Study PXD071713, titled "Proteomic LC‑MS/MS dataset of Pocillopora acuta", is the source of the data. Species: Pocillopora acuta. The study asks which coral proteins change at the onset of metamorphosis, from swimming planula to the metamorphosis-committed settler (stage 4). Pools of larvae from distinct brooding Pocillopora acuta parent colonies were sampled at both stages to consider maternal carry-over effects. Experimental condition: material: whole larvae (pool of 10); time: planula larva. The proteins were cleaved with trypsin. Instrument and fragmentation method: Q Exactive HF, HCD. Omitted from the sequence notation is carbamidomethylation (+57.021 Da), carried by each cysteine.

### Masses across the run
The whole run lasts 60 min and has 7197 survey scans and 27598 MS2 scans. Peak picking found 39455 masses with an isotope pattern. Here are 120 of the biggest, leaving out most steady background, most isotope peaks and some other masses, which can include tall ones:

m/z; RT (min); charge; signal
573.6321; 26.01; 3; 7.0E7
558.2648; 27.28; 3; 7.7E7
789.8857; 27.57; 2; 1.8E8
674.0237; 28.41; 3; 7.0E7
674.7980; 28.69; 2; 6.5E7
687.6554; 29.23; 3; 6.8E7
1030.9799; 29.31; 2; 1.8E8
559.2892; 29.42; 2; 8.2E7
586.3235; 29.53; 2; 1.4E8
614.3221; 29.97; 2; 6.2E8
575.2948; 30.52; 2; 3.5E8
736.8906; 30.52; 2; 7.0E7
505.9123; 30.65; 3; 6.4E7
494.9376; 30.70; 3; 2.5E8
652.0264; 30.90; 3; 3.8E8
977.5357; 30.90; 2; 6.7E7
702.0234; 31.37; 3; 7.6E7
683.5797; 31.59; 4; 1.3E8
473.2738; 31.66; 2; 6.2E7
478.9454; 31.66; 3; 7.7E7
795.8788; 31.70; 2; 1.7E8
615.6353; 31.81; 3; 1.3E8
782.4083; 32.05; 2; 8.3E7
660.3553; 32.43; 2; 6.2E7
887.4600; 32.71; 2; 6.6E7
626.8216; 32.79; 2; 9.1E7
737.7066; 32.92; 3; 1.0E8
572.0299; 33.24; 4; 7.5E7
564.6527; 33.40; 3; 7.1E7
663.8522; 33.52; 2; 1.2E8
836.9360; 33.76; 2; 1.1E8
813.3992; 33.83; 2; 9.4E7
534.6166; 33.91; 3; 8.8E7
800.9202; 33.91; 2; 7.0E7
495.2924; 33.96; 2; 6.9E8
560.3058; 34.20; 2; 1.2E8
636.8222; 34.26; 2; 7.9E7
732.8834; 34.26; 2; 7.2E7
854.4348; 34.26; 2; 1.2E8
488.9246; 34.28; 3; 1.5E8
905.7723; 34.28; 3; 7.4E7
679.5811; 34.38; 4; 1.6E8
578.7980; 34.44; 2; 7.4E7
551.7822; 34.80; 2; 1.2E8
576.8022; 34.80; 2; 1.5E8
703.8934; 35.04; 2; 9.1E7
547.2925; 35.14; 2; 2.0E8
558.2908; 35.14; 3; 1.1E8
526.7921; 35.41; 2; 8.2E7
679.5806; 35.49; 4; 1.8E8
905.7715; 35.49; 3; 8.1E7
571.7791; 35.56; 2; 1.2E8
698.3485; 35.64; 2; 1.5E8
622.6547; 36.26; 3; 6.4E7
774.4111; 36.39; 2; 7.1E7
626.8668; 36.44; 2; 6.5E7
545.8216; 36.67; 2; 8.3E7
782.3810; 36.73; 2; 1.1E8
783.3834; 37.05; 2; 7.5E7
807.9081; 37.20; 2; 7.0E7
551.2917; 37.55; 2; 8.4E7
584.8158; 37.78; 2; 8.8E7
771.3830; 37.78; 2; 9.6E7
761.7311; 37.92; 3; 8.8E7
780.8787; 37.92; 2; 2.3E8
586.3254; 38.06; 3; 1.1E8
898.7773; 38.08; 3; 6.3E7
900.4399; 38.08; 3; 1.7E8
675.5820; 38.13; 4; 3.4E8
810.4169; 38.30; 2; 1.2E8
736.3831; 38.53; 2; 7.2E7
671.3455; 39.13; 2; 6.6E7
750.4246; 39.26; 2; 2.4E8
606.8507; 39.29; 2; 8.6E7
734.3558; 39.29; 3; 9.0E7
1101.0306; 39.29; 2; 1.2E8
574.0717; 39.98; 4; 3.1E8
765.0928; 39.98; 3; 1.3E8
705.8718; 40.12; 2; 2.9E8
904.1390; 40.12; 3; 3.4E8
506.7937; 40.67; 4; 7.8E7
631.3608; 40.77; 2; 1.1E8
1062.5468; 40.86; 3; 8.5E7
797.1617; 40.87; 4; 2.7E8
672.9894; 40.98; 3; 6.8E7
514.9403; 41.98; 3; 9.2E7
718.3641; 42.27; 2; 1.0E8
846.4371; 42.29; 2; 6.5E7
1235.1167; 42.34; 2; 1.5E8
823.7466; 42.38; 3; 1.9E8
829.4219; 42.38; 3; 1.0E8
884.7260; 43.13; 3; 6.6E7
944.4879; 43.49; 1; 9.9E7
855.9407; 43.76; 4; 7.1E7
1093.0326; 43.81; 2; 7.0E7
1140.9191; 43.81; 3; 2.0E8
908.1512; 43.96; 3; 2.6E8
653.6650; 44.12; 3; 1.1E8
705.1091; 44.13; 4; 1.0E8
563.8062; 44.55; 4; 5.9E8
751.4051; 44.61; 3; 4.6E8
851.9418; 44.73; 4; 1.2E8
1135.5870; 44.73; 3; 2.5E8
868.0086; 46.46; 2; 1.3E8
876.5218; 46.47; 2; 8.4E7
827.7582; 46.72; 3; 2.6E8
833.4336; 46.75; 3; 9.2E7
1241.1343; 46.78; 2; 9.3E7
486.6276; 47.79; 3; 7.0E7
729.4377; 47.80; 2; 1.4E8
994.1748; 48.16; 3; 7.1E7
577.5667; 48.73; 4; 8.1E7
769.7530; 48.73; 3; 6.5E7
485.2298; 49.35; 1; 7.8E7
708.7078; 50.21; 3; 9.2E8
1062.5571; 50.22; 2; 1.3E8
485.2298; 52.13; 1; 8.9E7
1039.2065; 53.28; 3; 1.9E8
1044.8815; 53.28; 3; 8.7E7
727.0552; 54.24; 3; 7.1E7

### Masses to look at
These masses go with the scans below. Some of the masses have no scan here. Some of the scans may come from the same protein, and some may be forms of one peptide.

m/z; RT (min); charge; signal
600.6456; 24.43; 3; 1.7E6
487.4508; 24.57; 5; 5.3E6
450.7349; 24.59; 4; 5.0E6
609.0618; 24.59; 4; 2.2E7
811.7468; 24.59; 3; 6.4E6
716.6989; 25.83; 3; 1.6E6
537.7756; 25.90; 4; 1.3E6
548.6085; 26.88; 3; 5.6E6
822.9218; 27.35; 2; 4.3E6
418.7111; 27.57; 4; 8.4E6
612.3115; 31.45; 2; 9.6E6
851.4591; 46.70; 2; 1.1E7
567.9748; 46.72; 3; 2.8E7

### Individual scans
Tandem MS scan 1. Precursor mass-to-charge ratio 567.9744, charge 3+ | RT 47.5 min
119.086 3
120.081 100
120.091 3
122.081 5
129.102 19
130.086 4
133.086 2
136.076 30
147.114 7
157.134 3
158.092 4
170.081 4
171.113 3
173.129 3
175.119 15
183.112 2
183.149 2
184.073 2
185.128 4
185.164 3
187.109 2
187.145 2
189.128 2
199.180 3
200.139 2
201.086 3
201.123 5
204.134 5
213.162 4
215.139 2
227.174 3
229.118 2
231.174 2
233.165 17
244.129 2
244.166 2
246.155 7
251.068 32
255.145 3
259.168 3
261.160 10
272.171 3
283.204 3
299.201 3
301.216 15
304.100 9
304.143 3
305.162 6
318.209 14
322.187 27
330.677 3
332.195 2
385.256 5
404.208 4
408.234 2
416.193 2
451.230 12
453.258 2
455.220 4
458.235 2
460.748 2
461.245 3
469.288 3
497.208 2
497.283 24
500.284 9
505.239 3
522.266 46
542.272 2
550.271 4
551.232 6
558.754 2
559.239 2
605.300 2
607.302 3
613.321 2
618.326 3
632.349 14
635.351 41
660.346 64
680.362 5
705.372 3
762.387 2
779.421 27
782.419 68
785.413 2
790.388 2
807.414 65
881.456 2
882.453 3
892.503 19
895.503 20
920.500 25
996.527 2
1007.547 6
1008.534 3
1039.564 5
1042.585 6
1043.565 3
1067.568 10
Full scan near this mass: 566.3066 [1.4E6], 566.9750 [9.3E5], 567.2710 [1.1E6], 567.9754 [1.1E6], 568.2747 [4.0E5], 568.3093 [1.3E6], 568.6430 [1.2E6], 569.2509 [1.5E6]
Peptide: RAPTAYFIFLAEFR
Confidence in the match: 0.99
Source protein: HMG box domain-containing protein (pdam_00008714, A0A3M6TG64, Pocillopora damicornis)
Peak annotations:
ion	m/z
imm. F	120.081
imm. Y	136.076
int(LA-CO)	157.134
y1-NH3+	158.092
y1+	175.119
int(LA)	185.128
int(AE)	201.086
int(FI-CO)	233.165
int(FI)	261.160
y2-NH3+	305.162
y2+	322.187
b6++	330.677
int(FLA)	332.195
b7++	404.208
b4-H2O+	408.234
y3+	451.230
b8++	460.748
a5+	469.288
b5+	497.283
y4-NH3+	505.239
y4+	522.266
y5-NH3+	618.326
a6+	632.349
y5+	635.351
b6+	660.346
y11-H2O++	680.362
a7+	779.421
y6+	782.419
b7-NH3+	790.388
b7+	807.414
a8+	892.503
y7+	895.503
b8+	920.500
b9+	1067.568

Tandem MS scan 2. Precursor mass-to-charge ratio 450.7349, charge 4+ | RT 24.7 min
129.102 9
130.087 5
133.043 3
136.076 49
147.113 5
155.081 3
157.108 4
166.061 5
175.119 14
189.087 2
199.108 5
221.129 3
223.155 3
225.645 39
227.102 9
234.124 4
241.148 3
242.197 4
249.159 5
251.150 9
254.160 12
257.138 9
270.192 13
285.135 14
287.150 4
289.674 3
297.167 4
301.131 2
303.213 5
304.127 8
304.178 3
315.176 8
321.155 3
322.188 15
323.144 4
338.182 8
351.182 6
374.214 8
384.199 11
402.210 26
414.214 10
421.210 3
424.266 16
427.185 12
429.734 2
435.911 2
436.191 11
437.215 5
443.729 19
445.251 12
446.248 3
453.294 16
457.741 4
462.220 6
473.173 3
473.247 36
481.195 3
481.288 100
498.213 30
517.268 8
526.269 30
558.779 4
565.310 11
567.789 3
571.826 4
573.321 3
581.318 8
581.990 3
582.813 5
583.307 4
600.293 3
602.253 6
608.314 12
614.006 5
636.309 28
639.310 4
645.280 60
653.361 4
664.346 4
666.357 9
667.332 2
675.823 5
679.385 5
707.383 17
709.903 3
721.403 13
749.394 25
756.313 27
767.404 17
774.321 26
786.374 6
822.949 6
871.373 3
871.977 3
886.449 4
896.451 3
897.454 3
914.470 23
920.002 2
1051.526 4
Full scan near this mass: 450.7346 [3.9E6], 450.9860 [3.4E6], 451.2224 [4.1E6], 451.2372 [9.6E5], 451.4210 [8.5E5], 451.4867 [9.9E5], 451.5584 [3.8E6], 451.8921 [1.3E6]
Peptide: RASSAYIHFTTDFRK
Confidence in the match: 0.99
Source protein: HMG box domain-containing protein (pdam_00008714, A0A3M6TG64, Pocillopora damicornis)
Peak annotations:
ion	m/z
y1-H2O+	129.102
y1-NH3+	130.087
imm. Y	136.076
y1+	147.113
y3++	225.645
b3-H2O+	297.167
y2+	303.213
b3+	315.176
y8+++	351.182
a4+	374.214
b4+	402.210
int(YIH)	414.214
b8++	443.729
a5+	445.251
y7++	457.741
b5+	473.247
b9++	517.268
y8++	526.269
b10-H2O++	558.779
y4+	565.310
b10++	567.789
y9++	582.813
a6+	608.314
b6+	636.309
y10++	664.346
y5+	666.357
b12++	675.823
a7+	721.403
b7+	749.394
y6+	767.404
b8+	886.449
y7-NH3+	897.454
y7+	914.470
y8+	1051.526

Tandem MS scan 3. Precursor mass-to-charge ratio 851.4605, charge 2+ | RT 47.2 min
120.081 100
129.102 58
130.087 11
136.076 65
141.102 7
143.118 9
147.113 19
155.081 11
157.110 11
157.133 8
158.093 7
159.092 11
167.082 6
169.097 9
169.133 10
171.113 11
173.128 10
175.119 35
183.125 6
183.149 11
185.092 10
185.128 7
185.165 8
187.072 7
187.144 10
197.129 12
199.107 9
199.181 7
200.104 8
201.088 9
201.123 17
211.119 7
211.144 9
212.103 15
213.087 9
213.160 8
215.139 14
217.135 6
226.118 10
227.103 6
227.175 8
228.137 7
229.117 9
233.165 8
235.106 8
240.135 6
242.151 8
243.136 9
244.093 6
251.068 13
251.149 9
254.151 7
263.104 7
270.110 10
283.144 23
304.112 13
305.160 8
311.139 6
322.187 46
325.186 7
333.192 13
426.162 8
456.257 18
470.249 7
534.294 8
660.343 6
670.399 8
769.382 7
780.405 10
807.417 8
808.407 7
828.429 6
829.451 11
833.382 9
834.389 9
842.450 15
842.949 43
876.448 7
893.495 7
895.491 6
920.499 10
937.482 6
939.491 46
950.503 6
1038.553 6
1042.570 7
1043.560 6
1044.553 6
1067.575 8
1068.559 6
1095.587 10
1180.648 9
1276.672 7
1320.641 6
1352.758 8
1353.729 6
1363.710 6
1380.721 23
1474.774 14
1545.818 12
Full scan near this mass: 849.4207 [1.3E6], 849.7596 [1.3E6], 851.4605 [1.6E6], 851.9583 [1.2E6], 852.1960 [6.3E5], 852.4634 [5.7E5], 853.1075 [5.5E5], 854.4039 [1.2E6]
Same neutral mass as scan 1, at another charge and at about the same time. The peaks in common include scan 1's b6+, b7+, b8+, b9+, y1+, y2+ and y7+.
Peptide: RAPTAYFIFLAEFR
Confidence in the match: 0.99
Source protein: HMG box domain-containing protein (pdam_00008714, A0A3M6TG64, Pocillopora damicornis)
Peak annotations:
ion	m/z
imm. F	120.081
imm. Y	136.076
y1-H2O+	157.110
y1-NH3+	158.093
y1+	175.119
b2-NH3+	211.119
y2-NH3+	305.160
y2+	322.187
b9++	534.294
b6+	660.343
b7+	807.417
precursor-H2O++	842.450
precursor-NH3++	842.949
y7+	895.491
b8+	920.499
y8+	1042.570
b9+	1067.575
b10+	1180.648
y10+	1276.672
b12-NH3+	1363.710
b12+	1380.721
y12+	1474.774
y13+	1545.818

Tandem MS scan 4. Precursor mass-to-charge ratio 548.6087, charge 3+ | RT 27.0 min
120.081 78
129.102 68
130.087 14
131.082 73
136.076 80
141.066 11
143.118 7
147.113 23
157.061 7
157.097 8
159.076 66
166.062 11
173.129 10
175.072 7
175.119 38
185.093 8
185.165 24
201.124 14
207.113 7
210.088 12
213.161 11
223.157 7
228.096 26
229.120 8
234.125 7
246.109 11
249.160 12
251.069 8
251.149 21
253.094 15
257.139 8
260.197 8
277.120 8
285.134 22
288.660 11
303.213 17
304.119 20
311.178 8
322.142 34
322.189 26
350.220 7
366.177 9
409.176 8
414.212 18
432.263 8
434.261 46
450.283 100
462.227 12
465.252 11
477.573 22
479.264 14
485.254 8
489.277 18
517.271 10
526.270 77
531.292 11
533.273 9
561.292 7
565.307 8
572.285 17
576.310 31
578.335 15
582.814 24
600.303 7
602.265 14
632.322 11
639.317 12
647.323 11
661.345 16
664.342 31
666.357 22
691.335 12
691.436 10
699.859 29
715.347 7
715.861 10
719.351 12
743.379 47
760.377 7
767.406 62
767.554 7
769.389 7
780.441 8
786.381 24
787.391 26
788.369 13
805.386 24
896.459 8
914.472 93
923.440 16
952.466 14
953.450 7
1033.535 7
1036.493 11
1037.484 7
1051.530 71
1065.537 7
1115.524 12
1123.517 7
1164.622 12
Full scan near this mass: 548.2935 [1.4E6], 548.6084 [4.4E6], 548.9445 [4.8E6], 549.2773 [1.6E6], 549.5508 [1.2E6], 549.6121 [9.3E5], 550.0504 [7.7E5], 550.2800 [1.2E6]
Against scan 2, this peptide measures about 156.11 Da lighter. Shared peaks include that scan's y4+, y5+, y6+, y7+, y8+, y8++, y9++ and y10++. Moved by the same mass: that scan's b4+ to 246.109 (b3+ here).
Peptide: ASSAYIHFTTDFRK
Confidence in the match: 0.99
Source protein: HMG box domain-containing protein (pdam_00008714, A0A3M6TG64, Pocillopora damicornis)
Peak annotations:
ion	m/z
imm. F	120.081
y1-H2O+	129.102
y1-NH3+	130.087
a2+	131.082
imm. Y	136.076
b2-H2O+	141.066
y1+	147.113
int(SS-H2O)	157.061
b2+	159.076
int(SS)	175.072
int(IH-CO)	223.157
b3-H2O+	228.096
b3+	246.109
int(IH)	251.149
int(HF-CO)	257.139
int(HF)	285.134
y2+	303.213
int(SAY)	322.142
int(YIH)	414.212
y3+	450.283
int(AYIH)	485.254
y8++	526.270
y4+	565.307
y9++	582.814
y10++	664.342
y5+	666.357
y11++	699.859
y12++	743.379
y6+	767.406
y7-H2O+	896.459
y7+	914.472
y8+	1051.530
y9+	1164.622

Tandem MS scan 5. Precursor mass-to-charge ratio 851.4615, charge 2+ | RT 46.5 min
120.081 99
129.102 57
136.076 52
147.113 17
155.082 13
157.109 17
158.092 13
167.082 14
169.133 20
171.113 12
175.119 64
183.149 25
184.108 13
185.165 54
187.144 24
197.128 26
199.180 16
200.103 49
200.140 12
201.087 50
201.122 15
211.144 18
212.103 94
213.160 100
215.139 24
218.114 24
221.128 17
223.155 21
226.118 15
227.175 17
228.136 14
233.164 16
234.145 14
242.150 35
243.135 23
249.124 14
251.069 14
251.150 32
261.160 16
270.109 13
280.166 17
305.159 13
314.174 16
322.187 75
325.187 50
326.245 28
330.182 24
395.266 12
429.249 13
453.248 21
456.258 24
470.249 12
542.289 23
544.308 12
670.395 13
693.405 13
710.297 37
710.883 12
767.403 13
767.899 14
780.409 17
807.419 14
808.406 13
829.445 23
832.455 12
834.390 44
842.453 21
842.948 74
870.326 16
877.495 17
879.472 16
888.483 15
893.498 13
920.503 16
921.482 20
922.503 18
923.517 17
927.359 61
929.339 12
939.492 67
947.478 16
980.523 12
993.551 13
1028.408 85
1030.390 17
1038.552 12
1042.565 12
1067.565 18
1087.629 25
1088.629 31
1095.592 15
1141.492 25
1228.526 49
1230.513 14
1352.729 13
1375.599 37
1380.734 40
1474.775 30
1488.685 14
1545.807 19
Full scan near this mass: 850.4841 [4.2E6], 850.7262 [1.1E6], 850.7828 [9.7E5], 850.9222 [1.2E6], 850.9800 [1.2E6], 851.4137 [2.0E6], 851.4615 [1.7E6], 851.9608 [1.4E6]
Same precursor as scan 3. The peaks in common include that scan's b8+, b9+, b12+, y1+, y2+, y8+, y12+ and y13+.
Peptide: RAPTAYFIFLAEFR
Confidence in the match: 0.99
Source protein: HMG box domain-containing protein (pdam_00008714, A0A3M6TG64, Pocillopora damicornis)
Peak annotations:
ion	m/z
imm. F	120.081
imm. Y	136.076
y1-H2O+	157.109
y1-NH3+	158.092
y1+	175.119
y2-NH3+	305.159
int(LAE)	314.174
y2+	322.187
b7+	807.419
precursor-H2O++	842.453
precursor-NH3++	842.948
y7-H2O+	877.495
b8+	920.503
y8+	1042.565
b9+	1067.565
a12+	1352.729
b12+	1380.734
y12+	1474.775
y13+	1545.807

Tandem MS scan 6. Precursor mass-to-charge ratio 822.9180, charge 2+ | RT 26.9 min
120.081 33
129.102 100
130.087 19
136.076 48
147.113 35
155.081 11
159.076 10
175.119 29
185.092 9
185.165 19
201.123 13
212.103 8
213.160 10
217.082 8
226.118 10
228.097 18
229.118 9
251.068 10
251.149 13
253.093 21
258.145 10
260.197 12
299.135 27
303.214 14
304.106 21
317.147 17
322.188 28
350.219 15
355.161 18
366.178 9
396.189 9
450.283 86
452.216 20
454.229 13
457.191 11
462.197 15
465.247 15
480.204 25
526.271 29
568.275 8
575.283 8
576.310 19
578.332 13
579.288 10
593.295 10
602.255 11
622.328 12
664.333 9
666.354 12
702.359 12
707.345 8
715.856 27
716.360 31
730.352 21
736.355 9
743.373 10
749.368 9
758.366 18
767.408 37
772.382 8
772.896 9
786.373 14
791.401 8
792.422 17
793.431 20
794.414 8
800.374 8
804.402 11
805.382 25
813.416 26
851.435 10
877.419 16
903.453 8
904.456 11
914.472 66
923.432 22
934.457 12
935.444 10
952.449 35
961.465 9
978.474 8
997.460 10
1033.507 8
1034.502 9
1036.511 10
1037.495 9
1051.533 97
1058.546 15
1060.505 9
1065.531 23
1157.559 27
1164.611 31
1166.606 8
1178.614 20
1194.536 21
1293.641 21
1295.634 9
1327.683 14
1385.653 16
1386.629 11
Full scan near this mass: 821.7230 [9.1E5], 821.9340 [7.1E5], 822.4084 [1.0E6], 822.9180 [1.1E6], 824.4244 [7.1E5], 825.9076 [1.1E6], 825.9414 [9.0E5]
Peptide: ASSAYIHFTTDFRK picked at isotope +1
Confidence in the match: 0.99
Source protein: HMG box domain-containing protein (pdam_00008714, A0A3M6TG64, Pocillopora damicornis)
Peak annotations:
ion	m/z
imm. F	120.081
y1-H2O+	129.102
y1-NH3+	130.087
imm. Y	136.076
y1+	147.113
b2+	159.076
int(TD)	217.082
b3-H2O+	228.097
int(IH)	251.149
b4-H2O+	299.135
y2+	303.214
b4+	317.147
y3+	450.283
a5+	452.216
b5-H2O+	462.197
b5+	480.204
y8++	526.271
b6-H2O+	575.283
b6+	593.295
y10++	664.333
y5+	666.354
a7+	702.359
b7+	730.352
y12++	743.373
b13++	749.368
y6+	767.408
precursor-H2O++	813.416
b8+	877.419
y7+	914.472
b9+	978.474
y8-H2O+	1033.507
y8-NH3+	1034.502
y8+	1051.533
y9+	1164.611
b11+	1194.536
y10+	1327.683

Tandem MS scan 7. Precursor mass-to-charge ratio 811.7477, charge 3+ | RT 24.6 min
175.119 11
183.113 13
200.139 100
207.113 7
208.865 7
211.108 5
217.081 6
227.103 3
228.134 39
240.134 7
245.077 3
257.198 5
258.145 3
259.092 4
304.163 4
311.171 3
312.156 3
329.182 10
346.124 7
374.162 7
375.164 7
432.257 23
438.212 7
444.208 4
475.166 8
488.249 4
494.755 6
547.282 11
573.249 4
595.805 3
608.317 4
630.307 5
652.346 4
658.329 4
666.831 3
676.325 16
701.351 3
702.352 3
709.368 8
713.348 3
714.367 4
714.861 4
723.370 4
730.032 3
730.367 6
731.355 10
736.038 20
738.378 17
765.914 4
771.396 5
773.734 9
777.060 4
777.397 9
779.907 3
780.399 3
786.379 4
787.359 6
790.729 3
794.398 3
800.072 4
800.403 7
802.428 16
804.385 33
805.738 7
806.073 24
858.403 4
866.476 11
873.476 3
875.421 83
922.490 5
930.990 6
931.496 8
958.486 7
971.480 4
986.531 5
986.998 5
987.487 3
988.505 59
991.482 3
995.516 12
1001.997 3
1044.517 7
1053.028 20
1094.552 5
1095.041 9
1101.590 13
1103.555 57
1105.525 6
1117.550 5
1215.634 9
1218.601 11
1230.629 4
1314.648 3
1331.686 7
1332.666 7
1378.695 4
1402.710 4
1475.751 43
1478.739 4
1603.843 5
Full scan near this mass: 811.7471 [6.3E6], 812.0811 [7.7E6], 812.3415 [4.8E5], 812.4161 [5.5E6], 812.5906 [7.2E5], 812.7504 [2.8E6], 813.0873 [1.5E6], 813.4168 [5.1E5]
Peptide: NLTDEEKKPYNILAQEDKER
Confidence in the match: 0.99
Source protein: HMG box domain-containing protein (pdam_00008714, A0A3M6TG64, Pocillopora damicornis)
Peak annotations:
ion	m/z
y1+	175.119
a2+	200.139
b2-NH3+	211.108
int(TD)	217.081
b2+	228.134
int(EK-H2O)	240.134
int(DE)	245.077
int(KK)	257.198
int(EK)	258.145
int(EE)	259.092
y2+	304.163
b3-H2O+	311.171
b3-NH3+	312.156
b3+	329.182
int(TDE)	346.124
int(PYN)	375.164
y3+	432.257
y7++	438.212
b4+	444.208
int(TDEE)	475.166
int(PYNI)	488.249
y8++	494.755
y4+	547.282
b5+	573.249
y10++	608.317
b11++	666.831
y5+	676.325
y17+++	702.352
b12-H2O++	714.367
b12-NH3++	714.861
b12++	723.370
y18+++	736.038
y12++	738.378
b13-NH3++	771.396
y19+++	773.734
b13++	779.907
y6-H2O+	786.379
y6-NH3+	787.359
y13++	802.428
y6+	804.385
precursor-H2O+++	805.738
precursor-NH3+++	806.073
y7-NH3+	858.403
y14++	866.476
y7+	875.421
y15-NH3++	922.490
y15++	930.990
y15++ iso1	931.496
b8+	958.486
y8-NH3+	971.480
y16-NH3++	986.998
y8+	988.505
y16++	995.516
y17-NH3++	1044.517
y17++	1053.028
y18-H2O++	1094.552
y18-NH3++	1095.041
y9+	1101.590
y18++	1103.555
y10+	1215.634
b10+	1218.601
y11+	1378.695
y12+	1475.751
y13+	1603.843

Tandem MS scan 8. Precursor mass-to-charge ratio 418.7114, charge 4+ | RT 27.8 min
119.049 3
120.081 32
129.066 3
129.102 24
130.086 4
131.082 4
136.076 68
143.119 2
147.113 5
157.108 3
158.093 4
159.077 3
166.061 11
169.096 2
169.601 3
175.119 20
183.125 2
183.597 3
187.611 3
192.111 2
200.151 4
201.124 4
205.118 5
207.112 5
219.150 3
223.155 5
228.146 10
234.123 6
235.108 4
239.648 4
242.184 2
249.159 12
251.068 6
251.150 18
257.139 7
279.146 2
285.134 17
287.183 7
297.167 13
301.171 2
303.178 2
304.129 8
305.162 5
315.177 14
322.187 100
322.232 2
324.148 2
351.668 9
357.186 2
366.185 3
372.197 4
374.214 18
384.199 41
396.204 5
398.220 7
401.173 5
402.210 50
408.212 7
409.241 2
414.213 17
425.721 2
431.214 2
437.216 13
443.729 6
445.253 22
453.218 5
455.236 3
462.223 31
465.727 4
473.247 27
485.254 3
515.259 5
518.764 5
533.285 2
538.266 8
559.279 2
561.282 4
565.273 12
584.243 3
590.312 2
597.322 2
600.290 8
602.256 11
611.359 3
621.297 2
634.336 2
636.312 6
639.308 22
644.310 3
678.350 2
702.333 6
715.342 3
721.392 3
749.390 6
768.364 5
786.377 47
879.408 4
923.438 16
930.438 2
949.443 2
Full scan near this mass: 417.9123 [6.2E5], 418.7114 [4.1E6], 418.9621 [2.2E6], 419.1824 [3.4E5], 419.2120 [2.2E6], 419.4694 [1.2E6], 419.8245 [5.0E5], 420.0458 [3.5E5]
Compared with scan 2, the neutral mass is about 128.09 Da lighter. Recurring here: that scan's b3+, b4+, b5+, b6+, b7+ and b8++. Moved by the same mass: that scan's y2+ to 175.119 (y1+ here), y4+ to 437.216 (y3+ here), y5+ to 538.266 (y4+ here), y6+ to 639.308 (y5+ here), y7+ to 786.377 (y6+ here).
Peptide: RASSAYIHFTTDFR
Confidence in the match: 0.99
Source protein: HMG box domain-containing protein (pdam_00008714, A0A3M6TG64, Pocillopora damicornis)
Peak annotations:
ion	m/z
imm. F	120.081
int(AS-CO)	131.082
imm. Y	136.076
y1-H2O+	157.108
b3++	158.093
int(AS)	159.077
y1+	175.119
a2+	200.151
int(AY-CO)	207.112
int(IH-CO)	223.155
b2+	228.146
int(AY)	235.108
int(IH)	251.150
int(HF-CO)	257.139
int(HF)	285.134
a3+	287.183
b3-H2O+	297.167
y2-NH3+	305.162
b3+	315.177
y2+	322.187
a4+	374.214
b4-H2O+	384.199
int(IHF)	398.220
b4+	402.210
precursor-H2O++++	414.213
y3+	437.216
b8++	443.729
a5+	445.253
y11+++	453.218
b5-H2O+	455.236
y7++	462.223
b5+	473.247
int(AYIH)	485.254
y8++	518.764
y4+	538.266
b10-NH3++	559.279
int(YIHF)	561.282
y9++	600.290
y5-H2O+	621.297
b6+	636.312
y5+	639.308
b7+	749.390
y6-H2O+	768.364
y6+	786.377
y7+	923.438

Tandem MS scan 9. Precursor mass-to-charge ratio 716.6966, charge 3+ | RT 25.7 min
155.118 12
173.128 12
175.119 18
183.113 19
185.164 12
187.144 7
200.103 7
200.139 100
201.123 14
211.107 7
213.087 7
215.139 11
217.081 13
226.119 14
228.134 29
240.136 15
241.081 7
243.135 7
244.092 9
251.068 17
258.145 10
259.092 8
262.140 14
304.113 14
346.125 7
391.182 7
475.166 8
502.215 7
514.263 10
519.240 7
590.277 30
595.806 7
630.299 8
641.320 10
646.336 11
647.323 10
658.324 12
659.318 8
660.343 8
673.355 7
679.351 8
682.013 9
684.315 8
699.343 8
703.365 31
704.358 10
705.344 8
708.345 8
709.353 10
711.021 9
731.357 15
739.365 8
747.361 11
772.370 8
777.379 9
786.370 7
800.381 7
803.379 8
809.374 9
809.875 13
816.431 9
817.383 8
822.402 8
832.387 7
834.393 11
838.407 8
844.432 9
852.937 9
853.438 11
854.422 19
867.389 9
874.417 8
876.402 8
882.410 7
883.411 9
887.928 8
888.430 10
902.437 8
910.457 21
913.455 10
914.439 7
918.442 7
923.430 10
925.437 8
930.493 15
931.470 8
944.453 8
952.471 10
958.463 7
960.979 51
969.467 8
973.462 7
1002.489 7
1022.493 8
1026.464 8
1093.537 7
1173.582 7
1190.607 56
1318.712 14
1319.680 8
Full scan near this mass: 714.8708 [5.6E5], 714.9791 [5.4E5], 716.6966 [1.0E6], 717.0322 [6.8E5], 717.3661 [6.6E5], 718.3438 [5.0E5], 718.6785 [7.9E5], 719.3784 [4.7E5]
Relative to scan 7, this peptide measures about 285.15 Da lighter. Shared peaks include that scan's b2+. Shifted by that mass: scan 7's y5+ to 391.182 (y3+ here), y6+ to 519.240 (y4+ here), y7+ to 590.277 (y5+ here), y8+ to 703.365 (y6+ here), y10+ to 930.493 (y8+ here).
Peptide: NLTDEEKKPYNILAQEDK
Confidence in the match: 0.99
Source protein: HMG box domain-containing protein (pdam_00008714, A0A3M6TG64, Pocillopora damicornis)
Peak annotations:
ion	m/z
a2+	200.139
b2-NH3+	211.107
b2+	228.134
y2+	262.140
int(TDE)	346.125
y3+	391.182
int(TDEE)	475.166
y4-NH3+	502.215
y4+	519.240
y5+	590.277
y10++	595.806
y6+	703.365
precursor-NH3+++	711.021
y14-NH3++	844.432
y14++	852.937
y14++ iso1	853.438
y15++	910.457
y8-NH3+	913.455
y8+	930.493
y16-NH3++	952.471
y16++	960.979
y9+	1093.537
y10-NH3+	1173.582
y10+	1190.607
y11+	1318.712

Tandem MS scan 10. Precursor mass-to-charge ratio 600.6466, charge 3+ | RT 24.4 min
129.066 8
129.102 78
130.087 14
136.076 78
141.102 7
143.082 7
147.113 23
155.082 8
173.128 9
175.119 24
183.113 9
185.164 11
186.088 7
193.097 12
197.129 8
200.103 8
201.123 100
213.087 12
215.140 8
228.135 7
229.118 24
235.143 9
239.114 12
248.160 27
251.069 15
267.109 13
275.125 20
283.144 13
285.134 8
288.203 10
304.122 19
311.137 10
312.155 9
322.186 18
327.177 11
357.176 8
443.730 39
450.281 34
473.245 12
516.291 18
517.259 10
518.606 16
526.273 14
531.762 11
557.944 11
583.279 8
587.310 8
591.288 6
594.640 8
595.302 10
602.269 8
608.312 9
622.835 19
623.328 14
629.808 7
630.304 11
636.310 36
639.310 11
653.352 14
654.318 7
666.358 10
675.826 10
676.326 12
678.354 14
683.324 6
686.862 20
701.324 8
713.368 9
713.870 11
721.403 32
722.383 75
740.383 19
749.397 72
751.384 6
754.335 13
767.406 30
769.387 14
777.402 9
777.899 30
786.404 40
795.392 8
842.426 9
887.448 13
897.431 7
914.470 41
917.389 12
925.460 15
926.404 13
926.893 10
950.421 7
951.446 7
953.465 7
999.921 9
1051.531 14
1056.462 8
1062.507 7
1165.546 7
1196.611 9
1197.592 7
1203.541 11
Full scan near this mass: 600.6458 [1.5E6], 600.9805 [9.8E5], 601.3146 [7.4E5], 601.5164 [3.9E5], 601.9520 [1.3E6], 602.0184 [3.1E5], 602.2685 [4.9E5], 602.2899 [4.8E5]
Same neutral mass as scan 2, in a different charge state and at about the same time. The peaks in common include that scan's b9++, b12++, y1+, y5+, y6+, y7+, y8+ and y8++.
Peptide: RASSAYIHFTTDFRK
Confidence in the match: 0.99
Source protein: HMG box domain-containing protein (pdam_00008714, A0A3M6TG64, Pocillopora damicornis)
Peak annotations:
ion	m/z
y1-H2O+	129.102
y1-NH3+	130.087
imm. Y	136.076
y1+	147.113
b4-NH3++	193.097
b8++	443.730
y3+	450.281
b5+	473.245
b9++	517.259
y8++	526.273
precursor-H2O+++	594.640
a6+	608.312
b6+	636.310
y5+	666.358
b12++	675.826
b12++ iso1	676.326
a7+	721.403
b7+	749.397
y6+	767.406
y7+	914.470
y8+	1051.531

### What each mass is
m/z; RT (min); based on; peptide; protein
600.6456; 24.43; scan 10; RASSAYIHFTTDFRK; HMG box domain-containing protein (A0A3M6TG64)
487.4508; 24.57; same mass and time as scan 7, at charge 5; NLTDEEKKPYNILAQEDKER; HMG box domain-containing protein (A0A3M6TG64)
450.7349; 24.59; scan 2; RASSAYIHFTTDFRK; HMG box domain-containing protein (A0A3M6TG64)
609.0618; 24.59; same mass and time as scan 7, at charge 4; NLTDEEKKPYNILAQEDKER; HMG box domain-containing protein (A0A3M6TG64)
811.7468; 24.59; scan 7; NLTDEEKKPYNILAQEDKER; HMG box domain-containing protein (A0A3M6TG64)
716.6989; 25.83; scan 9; NLTDEEKKPYNILAQEDK; HMG box domain-containing protein (A0A3M6TG64)
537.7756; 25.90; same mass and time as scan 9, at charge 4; NLTDEEKKPYNILAQEDK; HMG box domain-containing protein (A0A3M6TG64)
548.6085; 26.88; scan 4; ASSAYIHFTTDFRK; HMG box domain-containing protein (A0A3M6TG64)
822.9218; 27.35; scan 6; ASSAYIHFTTDFRK picked at isotope +1; HMG box domain-containing protein (A0A3M6TG64)
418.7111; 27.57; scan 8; RASSAYIHFTTDFR; HMG box domain-containing protein (A0A3M6TG64)
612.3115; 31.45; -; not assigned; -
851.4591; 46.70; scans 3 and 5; RAPTAYFIFLAEFR; HMG box domain-containing protein (A0A3M6TG64)
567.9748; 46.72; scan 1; RAPTAYFIFLAEFR; HMG box domain-containing protein (A0A3M6TG64)

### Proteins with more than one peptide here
- Scans 1, 2, 3, 4, 5, 6, 7, 8, 9 and 10: 6 peptides of HMG box domain-containing protein (pdam_00008714, A0A3M6TG64, Pocillopora damicornis). These scans cover residues 43-57, 86-105 and 123-136 of its 287 residues.